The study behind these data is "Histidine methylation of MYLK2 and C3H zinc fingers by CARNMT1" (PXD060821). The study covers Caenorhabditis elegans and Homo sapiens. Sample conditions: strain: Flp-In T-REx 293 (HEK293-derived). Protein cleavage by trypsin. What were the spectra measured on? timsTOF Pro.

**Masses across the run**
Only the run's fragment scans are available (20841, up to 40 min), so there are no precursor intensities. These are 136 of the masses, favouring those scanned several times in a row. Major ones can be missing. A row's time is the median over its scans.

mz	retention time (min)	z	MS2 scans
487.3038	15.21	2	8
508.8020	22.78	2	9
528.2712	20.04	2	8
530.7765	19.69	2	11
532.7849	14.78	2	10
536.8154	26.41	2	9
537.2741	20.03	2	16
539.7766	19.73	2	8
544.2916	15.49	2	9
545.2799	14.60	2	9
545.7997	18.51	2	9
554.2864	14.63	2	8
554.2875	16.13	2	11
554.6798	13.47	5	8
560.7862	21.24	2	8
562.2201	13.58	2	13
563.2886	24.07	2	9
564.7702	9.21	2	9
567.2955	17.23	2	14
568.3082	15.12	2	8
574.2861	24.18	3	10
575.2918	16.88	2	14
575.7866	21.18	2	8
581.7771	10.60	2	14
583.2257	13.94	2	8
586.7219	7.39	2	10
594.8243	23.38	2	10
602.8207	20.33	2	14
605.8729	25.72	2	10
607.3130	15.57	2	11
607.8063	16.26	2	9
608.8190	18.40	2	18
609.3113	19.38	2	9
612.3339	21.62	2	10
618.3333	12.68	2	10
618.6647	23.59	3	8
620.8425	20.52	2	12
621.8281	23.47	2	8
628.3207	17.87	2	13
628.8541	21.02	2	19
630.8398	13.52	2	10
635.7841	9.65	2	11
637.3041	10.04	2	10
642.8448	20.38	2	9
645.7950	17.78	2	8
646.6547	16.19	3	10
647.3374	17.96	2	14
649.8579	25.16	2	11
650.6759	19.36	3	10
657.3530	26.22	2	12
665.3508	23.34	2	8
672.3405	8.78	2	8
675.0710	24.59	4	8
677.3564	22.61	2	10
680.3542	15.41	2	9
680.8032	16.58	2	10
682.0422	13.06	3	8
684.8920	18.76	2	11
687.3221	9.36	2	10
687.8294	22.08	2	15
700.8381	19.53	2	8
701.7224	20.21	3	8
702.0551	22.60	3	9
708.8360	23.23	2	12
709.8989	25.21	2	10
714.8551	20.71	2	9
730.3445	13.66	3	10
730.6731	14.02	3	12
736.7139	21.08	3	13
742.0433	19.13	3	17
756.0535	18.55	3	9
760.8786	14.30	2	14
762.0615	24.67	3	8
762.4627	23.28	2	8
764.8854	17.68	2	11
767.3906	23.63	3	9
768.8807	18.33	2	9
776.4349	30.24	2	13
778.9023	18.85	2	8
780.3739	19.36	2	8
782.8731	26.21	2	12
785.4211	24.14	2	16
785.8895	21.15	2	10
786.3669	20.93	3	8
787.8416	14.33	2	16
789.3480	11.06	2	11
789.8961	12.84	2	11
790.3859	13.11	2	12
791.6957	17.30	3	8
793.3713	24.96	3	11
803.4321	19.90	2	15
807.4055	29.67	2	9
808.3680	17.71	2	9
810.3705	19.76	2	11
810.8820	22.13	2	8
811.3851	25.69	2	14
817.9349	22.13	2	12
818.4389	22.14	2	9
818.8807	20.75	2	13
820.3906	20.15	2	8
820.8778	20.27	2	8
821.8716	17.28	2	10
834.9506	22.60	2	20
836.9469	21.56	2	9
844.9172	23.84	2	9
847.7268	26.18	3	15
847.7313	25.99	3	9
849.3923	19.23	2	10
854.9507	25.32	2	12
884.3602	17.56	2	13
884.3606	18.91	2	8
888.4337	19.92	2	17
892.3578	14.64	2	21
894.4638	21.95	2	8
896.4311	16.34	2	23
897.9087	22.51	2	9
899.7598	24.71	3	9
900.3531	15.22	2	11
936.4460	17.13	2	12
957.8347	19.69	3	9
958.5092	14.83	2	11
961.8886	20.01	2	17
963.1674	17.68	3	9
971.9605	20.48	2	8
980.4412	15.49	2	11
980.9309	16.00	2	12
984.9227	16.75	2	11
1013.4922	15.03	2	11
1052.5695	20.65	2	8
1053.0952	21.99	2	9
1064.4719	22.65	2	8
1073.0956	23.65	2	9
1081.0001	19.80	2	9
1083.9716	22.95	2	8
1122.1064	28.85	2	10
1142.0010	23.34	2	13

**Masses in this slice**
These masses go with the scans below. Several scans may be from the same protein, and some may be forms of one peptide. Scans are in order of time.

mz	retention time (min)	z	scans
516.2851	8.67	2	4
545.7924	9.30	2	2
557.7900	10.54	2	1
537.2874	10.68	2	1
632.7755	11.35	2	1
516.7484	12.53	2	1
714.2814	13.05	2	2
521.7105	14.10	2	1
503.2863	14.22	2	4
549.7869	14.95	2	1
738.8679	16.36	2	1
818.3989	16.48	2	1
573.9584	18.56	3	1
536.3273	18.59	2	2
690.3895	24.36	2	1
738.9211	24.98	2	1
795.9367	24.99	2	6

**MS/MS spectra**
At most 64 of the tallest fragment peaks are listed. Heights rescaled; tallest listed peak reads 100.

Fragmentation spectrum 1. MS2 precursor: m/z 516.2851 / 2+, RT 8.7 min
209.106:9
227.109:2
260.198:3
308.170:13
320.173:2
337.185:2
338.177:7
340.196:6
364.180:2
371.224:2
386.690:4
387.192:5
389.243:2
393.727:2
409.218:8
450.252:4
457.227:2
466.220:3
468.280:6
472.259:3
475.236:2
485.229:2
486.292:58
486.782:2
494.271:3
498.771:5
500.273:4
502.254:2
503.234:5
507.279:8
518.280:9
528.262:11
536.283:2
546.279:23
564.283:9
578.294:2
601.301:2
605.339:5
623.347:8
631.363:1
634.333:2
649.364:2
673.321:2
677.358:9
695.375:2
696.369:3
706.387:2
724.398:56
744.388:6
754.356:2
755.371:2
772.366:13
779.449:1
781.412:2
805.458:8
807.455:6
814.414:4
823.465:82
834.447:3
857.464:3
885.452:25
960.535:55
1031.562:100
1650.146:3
Ions assigned: 260.20 y2, 389.24 y3, 486.29 y4, 623.35 y5, 724.40 y6, 823.47 y7, 960.54 y8, 209.11 b2, 308.17 b3, 409.22 b4, 546.28 b5, 772.37 b7, 386.69 b7++, 885.45 b8, 371.22 y3-H2O, 468.28 y4-H2O, 605.34 y5-H2O, 706.39 y6-H2O, 805.46 y7-H2O, 472.26 y8-NH3++, 528.26 b5-H2O, 754.36 b7-H2O, 518.28 a5, 857.46 a8, 507.28 p-H2O++, 1031.56 p
Sequence: AHVTHPELK (very strong)
Source protein: Ribosome biogenesis protein NSA2 homolog (NSA2, O95478, Homo sapiens)

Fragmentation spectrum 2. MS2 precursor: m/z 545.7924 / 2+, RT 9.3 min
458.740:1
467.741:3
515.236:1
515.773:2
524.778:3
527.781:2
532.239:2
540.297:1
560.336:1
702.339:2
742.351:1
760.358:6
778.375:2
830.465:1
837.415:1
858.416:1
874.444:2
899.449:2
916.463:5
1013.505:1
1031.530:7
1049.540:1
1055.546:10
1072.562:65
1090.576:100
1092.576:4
Ions assigned: 837.42 y6, 467.74 y7++, 760.36 b6, 916.46 b7, 458.74 b7++, 742.35 b6-H2O, 899.45 b7-NH3, 1090.58 p
Sequence: RPYDLDRR (strong)
Source protein: Scaffold attachment factor B1 (SAFB, Q15424, Homo sapiens) (or a close relative)

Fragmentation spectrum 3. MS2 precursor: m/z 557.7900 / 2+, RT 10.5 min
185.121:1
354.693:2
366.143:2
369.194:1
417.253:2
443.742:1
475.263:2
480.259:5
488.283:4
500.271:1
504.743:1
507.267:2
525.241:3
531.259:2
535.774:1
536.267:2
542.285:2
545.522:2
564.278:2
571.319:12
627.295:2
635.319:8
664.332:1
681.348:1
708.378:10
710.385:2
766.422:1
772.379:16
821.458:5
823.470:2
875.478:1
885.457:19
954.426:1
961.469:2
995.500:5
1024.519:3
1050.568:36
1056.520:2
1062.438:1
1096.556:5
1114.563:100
Ions assigned: 417.25 y3, 488.28 y4, 635.32 y5, 772.38 y6, 885.46 y7, 507.27 y8++, 480.26 b4, 627.30 b5, 571.32 y5-CH4SO, 708.38 y6-CH4SO, 995.50 y8-H2O, 475.26 y8-CH4SO++
Sequence: TQLHM[Oxidation]ALER (very strong)
Source protein: Coiled-coil domain-containing protein 106 (CCDC106, Q9BWC9, Homo sapiens)

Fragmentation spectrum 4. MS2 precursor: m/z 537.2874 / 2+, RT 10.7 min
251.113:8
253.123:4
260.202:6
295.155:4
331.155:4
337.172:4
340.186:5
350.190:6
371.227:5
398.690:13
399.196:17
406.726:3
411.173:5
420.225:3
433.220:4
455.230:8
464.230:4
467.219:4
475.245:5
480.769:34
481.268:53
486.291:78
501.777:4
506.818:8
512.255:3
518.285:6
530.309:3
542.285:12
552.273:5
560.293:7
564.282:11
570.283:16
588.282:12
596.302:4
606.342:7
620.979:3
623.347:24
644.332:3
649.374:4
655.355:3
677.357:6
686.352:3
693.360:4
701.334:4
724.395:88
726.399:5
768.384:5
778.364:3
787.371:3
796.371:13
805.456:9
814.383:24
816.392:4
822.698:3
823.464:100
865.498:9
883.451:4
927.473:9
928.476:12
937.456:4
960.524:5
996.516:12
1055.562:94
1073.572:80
Compared with scan 1, the neutral mass is about 42.00 Da heavier. Shared peaks include that scan's y2, y4, y5, y6, y7 and y8. Moved by the same mass: scan 1's b2 to 251.11, b5 to 588.28, b7 to 814.38, b8 to 927.47.
Ions assigned: 260.20 y2, 486.29 y4, 623.35 y5, 724.40 y6, 823.46 y7, 960.52 y8, 480.77 y8++, 251.11 b2, 588.28 b5, 814.38 b7, 927.47 b8, 464.23 b8++, 371.23 y3-H2O, 805.46 y7-H2O, 433.22 b4-H2O, 570.28 b5-H2O, 796.37 b7-H2O, 398.69 b7-H2O++, 455.23 b8-H2O++, 560.29 a5, 1073.57 p, 340.19 int(PEL)
Sequence: [Acetyl]-AHVTHPELK (strong)
Source protein: Ribosome biogenesis protein NSA2 homolog (NSA2, O95478, Homo sapiens)

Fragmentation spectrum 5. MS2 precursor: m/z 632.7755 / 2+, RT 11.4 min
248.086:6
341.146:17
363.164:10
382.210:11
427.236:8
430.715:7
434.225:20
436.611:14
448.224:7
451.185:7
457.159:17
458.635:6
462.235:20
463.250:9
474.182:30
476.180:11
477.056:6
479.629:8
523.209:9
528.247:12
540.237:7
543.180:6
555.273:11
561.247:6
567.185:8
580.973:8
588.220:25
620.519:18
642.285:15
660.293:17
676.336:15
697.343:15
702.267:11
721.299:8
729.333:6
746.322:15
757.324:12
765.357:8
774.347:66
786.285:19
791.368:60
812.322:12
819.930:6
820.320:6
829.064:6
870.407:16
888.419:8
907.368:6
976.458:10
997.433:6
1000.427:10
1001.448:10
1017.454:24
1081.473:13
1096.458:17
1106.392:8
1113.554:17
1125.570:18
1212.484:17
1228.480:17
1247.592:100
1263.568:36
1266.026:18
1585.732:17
Ions assigned: 248.09 y2, 474.18 y4, 588.22 y5, 702.27 y6, 363.16 b3, 462.24 b4, 791.37 b7, 888.42 b8, 1017.45 b9, 457.16 y4-NH3, 786.29 y7-NH3, 660.29 b6-NH3, 774.35 b7-NH3, 870.41 b8-H2O, 1000.43 b9-NH3, 341.15 int(NPE)
Sequence: YAQVTNNPEND (very strong)
Source protein: Ribosome biogenesis protein NSA2 homolog (NSA2, O95478, Homo sapiens)

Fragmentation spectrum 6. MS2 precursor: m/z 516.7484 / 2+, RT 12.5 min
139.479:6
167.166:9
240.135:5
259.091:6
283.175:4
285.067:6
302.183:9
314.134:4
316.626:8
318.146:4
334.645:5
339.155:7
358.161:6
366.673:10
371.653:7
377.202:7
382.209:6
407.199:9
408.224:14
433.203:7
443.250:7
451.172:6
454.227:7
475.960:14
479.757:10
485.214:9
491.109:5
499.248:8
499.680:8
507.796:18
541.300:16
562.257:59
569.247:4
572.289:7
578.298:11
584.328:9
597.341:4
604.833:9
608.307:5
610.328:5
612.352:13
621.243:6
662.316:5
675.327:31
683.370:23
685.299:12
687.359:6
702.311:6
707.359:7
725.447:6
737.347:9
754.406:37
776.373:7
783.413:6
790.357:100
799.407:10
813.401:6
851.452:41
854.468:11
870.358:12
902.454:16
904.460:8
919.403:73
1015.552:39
Ions assigned: 433.20 y3, 562.26 y4, 675.33 y5, 790.36 y6, 919.40 y7, 358.16 b3
Sequence: IEDLEEER (very strong)
Source protein: Coiled-coil domain-containing protein 106 (CCDC106, Q9BWC9, Homo sapiens)

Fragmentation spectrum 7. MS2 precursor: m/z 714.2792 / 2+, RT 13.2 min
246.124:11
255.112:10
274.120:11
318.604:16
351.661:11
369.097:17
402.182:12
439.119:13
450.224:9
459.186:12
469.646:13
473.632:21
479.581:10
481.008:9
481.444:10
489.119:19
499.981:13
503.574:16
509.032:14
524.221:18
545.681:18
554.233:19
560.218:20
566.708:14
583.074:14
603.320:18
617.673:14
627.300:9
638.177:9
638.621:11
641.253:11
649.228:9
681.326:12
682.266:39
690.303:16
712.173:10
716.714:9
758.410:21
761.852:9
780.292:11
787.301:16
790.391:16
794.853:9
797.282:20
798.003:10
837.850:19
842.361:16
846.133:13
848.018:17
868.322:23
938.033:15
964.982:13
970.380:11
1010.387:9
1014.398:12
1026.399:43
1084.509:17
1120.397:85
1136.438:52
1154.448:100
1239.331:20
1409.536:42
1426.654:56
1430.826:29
Ions assigned: 682.27 y6, 797.28 y7, 868.32 y8, 1026.40 y10, 1154.45 y11, 274.12 b2, 402.18 b3, 1136.44 y11-H2O, 1120.40 b11-H2O, 246.12 a2
Sequence: SWQGTADGGMM[Oxidation]DR (weak) or SWQGTADGGM[Oxidation]MDR (weak)
Source protein: Scaffold attachment factor B1 (SAFB, Q15424, Homo sapiens)

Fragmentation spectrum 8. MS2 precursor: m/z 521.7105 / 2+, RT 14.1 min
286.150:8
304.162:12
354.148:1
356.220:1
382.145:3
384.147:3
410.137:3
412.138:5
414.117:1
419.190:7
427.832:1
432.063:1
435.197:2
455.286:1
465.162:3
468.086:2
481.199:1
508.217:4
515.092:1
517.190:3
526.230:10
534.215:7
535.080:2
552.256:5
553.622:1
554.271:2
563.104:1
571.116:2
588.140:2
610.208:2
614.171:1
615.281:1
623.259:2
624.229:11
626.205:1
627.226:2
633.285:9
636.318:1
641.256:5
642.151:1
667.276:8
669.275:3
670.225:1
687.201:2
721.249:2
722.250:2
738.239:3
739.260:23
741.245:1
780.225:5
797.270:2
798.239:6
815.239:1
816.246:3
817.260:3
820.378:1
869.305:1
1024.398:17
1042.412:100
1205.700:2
Ions assigned: no ion series assigned
Sequence: none found

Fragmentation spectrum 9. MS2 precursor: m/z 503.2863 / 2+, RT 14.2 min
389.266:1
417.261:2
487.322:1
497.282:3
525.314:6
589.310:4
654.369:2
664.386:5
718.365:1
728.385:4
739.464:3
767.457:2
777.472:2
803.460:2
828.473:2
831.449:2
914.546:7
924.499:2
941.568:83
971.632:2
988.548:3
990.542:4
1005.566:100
Ions assigned: 589.31 y5, 417.26 b3, 718.37 b6, 831.45 b7, 525.31 y5-CH4SO, 728.39 y6-NH3, 497.28 b4-NH3, 654.37 b6-CH4SO, 767.46 b7-CH4SO, 389.27 a3, 803.46 a7, 1005.57 p
Sequence: FIRPM[Oxidation]GLR (strong)
Source protein: Ribosome biogenesis protein NSA2 homolog (NSA2, O95478, Homo sapiens)

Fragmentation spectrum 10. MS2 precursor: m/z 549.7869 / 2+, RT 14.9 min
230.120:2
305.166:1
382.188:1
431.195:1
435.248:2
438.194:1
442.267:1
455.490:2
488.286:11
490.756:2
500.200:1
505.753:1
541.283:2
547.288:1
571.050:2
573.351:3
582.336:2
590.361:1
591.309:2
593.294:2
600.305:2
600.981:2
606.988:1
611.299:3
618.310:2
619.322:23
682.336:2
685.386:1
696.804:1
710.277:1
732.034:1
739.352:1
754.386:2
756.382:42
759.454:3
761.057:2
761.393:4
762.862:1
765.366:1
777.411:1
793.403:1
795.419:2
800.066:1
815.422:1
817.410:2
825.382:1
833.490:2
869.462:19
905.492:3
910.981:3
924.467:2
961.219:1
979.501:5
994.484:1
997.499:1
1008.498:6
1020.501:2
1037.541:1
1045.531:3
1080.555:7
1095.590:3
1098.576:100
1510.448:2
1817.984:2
Against scan 3, the neutral mass is about 16.01 Da lighter. Shared peaks include that scan's y4. Moved by the same mass: scan 3's b5 to 611.30, y5 to 619.32, y6 to 756.38, y7 to 869.46.
Ions assigned: 488.29 y4, 619.32 y5, 756.38 y6, 869.46 y7, 611.30 b5, 682.34 b6, 795.42 b7, 924.47 b8, 739.35 y6-NH3, 979.50 y8-H2O, 490.76 y8-NH3++, 593.29 b5-H2O, 777.41 b7-H2O, 541.28 p-NH3++, 1098.58 p
Sequence: TQLHMALER (very strong)
Source protein: Coiled-coil domain-containing protein 106 (CCDC106, Q9BWC9, Homo sapiens)

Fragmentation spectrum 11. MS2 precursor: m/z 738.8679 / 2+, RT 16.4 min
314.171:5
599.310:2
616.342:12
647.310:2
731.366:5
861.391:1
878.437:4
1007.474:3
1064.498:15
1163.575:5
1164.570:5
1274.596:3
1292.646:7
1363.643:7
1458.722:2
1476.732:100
Ions assigned: 616.34 y5, 731.37 y6, 878.44 y7, 1007.47 y8, 1064.50 y9, 1163.58 y10, 1363.64 y12, 314.17 b3, 599.31 b6, 861.39 b8, 1274.60 y11-H2O, 1476.73 p, 1164.57 y10 13C
Sequence: LAEVGEFDPSKER (very strong)
Source protein: Coiled-coil domain-containing protein 106 (CCDC106, Q9BWC9, Homo sapiens)

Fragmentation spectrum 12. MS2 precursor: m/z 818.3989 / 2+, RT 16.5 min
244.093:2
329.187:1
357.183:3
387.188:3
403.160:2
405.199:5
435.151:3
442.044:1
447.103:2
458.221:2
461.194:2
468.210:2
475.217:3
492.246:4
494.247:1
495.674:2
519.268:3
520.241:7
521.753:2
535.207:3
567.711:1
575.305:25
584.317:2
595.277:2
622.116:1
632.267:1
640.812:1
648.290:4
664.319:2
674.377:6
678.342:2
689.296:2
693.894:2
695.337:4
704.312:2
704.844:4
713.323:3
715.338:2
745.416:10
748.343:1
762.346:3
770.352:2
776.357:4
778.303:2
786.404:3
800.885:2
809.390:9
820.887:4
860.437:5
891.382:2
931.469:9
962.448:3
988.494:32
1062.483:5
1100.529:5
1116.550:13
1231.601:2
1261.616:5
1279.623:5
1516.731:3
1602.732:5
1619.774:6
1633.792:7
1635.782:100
Ions assigned: 405.20 y3, 575.31 y5, 674.38 y6, 745.42 y7, 860.44 y8, 931.47 y9, 988.49 y10, 1116.55 y11, 1279.62 y12, 357.18 b3, 520.24 b4, 648.29 b5, 776.36 b7, 891.38 b8, 1231.60 b12, 387.19 y3-H2O, 1261.62 y12-H2O, 695.34 y13-H2O++, 329.19 a3, 492.25 a4, 809.39 p-H2O++, 1635.78 p, 244.09 int(DQ)
Sequence: IDQYQGADAVGLEEK (very strong)
Source protein: Thioredoxin-like protein 1 (TXNL1, O43396, Homo sapiens)

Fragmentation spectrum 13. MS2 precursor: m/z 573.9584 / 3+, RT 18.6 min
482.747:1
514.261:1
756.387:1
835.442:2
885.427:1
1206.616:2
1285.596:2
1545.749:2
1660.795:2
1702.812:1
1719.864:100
Ions assigned: 835.44 y6, 482.75 y7++, 1206.62 y9, 514.26 b4, 756.39 b6, 885.43 b7, 1285.60 b10, 1545.75 b12, 1719.86 p
Sequence: RIEDLEEERDFLR (strong)
Source protein: Coiled-coil domain-containing protein 106 (CCDC106, Q9BWC9, Homo sapiens)

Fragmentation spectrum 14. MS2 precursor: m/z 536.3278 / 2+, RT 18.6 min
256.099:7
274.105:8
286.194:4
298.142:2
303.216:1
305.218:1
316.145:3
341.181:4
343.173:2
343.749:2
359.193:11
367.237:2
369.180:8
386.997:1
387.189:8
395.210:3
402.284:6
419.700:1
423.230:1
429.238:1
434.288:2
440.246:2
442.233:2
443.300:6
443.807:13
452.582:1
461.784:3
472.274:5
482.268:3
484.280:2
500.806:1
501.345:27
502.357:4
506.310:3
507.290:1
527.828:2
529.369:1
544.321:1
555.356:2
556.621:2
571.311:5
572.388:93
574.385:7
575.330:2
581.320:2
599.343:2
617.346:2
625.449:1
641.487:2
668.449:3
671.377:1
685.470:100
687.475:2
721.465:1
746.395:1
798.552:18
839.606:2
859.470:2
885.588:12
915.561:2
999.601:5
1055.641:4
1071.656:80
Ions assigned: 303.22 y2, 402.28 y3, 501.35 y4, 572.39 y5, 685.47 y6, 798.55 y7, 885.59 y8, 443.30 y8++, 500.81 y9++, 274.11 b3, 387.19 b4, 571.31 b6, 555.36 y5-NH3, 668.45 y6-NH3, 434.29 y8-H2O++, 369.18 b4-H2O, 482.27 b5-H2O, 359.19 a4, 1071.66 p, 429.24 int(DSLL)
Sequence: ADSLLAVVKR (very strong)
Source protein: Scaffold attachment factor B1 (SAFB, Q15424, Homo sapiens) (or a close relative)

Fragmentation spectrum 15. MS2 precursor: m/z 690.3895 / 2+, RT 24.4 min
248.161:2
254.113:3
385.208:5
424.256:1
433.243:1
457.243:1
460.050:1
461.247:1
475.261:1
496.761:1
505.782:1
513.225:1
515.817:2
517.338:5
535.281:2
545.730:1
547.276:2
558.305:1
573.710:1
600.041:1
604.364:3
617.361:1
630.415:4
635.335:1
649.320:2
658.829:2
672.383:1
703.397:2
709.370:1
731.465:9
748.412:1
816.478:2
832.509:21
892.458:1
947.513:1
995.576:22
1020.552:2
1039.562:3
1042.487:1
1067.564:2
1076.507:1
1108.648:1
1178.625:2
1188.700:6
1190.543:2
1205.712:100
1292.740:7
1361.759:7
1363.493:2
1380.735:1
Ions assigned: 248.16 y2, 517.34 y5, 630.42 y6, 731.47 y7, 832.51 y8, 995.58 y9, 1108.65 y10, 1205.71 y11, 1292.74 y12, 385.21 b4, 649.32 b6, 1188.70 y11-NH3, 254.11 b3-H2O
Sequence: SSPLYTTLGVITK (very strong)
Source protein: Ribosome biogenesis protein NSA2 homolog (NSA2, O95478, Homo sapiens)

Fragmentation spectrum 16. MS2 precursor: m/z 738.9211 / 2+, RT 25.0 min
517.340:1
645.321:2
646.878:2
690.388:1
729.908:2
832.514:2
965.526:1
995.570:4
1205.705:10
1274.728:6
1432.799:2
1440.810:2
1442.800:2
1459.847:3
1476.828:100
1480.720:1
Against scan 15, the neutral mass is about 97.06 Da heavier. Shared peaks include that scan's y5, y8, y9 and y11.
Ions assigned: 517.34 y5, 832.51 y8, 995.57 y9, 1205.71 y11, 646.88 y12++, 690.39 y13++, 645.32 b6, 1274.73 y12-H2O, 729.91 p-H2O++, 1476.83 p
Sequence: PSSPLYTTLGVITK (strong)
Source protein: Ribosome biogenesis protein NSA2 homolog (NSA2, O95478, Homo sapiens)

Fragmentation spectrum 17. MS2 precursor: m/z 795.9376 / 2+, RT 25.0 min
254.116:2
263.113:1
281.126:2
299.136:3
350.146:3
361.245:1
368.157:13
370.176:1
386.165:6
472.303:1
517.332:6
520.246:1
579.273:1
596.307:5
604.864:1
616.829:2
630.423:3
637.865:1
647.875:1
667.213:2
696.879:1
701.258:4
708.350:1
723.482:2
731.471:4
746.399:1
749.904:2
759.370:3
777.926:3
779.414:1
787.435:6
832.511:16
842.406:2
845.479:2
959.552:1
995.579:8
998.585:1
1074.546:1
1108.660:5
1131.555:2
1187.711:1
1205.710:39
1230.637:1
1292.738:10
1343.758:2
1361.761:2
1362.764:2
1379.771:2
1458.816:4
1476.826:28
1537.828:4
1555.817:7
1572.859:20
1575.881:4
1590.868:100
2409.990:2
Compared with scan 16, the neutral mass is about 114.03 Da heavier. Shared peaks include scan 16's y5, y8, y9 and y11. Shifted by that mass: scan 16's b6 to 759.37 (b7 here).
Ions assigned: 361.25 y3, 517.33 y5, 630.42 y6, 731.47 y7, 832.51 y8, 995.58 y9, 1108.66 y10, 1205.71 y11, 1292.74 y12, 1379.77 y13, 1476.83 y14, 299.14 b3, 386.17 b4, 596.31 b6, 759.37 b7, 1074.55 b10, 1131.56 b11, 1230.64 b12, 1187.71 y11-H2O, 637.87 y12-H2O++, 1361.76 y13-H2O, 1362.76 y13-NH3, 1458.82 y14-H2O, 281.13 b3-H2O, 368.16 b4-H2O, 579.27 b6-NH3, 842.41 b8-H2O, 787.44 p-NH3++, 1590.87 p
Sequence: NPSSPLYTTLGVITK (very strong)
Source protein: Ribosome biogenesis protein NSA2 homolog (NSA2, O95478, Homo sapiens)

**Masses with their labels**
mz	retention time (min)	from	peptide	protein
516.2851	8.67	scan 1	AHVTHPELK	NSA2
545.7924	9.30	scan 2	RPYDLDRR	SAFB (or a close relative)
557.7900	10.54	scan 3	TQLHM[Oxidation]ALER	CCDC106
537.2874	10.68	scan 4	[Acetyl]-AHVTHPELK	NSA2
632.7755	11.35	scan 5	YAQVTNNPEND	NSA2
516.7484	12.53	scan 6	IEDLEEER	CCDC106
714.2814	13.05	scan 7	SWQGTADGGMM[Oxidation]DR (site uncertain)	SAFB
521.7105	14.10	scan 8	unknown	-
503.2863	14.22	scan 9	FIRPM[Oxidation]GLR	NSA2
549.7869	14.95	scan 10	TQLHMALER	CCDC106
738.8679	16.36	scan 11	LAEVGEFDPSKER	CCDC106
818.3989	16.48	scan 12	IDQYQGADAVGLEEK	TXNL1
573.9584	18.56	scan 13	RIEDLEEERDFLR	CCDC106
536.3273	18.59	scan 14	ADSLLAVVKR	SAFB (or a close relative)
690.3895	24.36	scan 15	SSPLYTTLGVITK	NSA2
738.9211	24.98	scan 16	PSSPLYTTLGVITK	NSA2
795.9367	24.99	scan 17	NPSSPLYTTLGVITK	NSA2

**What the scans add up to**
- Scans 1, 4, 5, 9, 15, 16 and 17: 6 peptides of Ribosome biogenesis protein NSA2 homolog (NSA2, O95478, Homo sapiens). These scans cover residues 170-177, 181-189, 202-216 and 241-251 of its 260 residues.
- Scans 2, 7 and 14: 3 peptides of Scaffold attachment factor B1 (SAFB, Q15424, Homo sapiens). These scans cover residues 286-295, 712-719 and 832-844 of its 915 residues. 2 of the peptides could also come from a close relative.
- Scans 3, 6, 10, 11 and 13: 4 peptides of Coiled-coil domain-containing protein 106 (CCDC106, Q9BWC9, Homo sapiens). These scans cover residues 63-71, 78-90 and 230-242 of its 280 residues.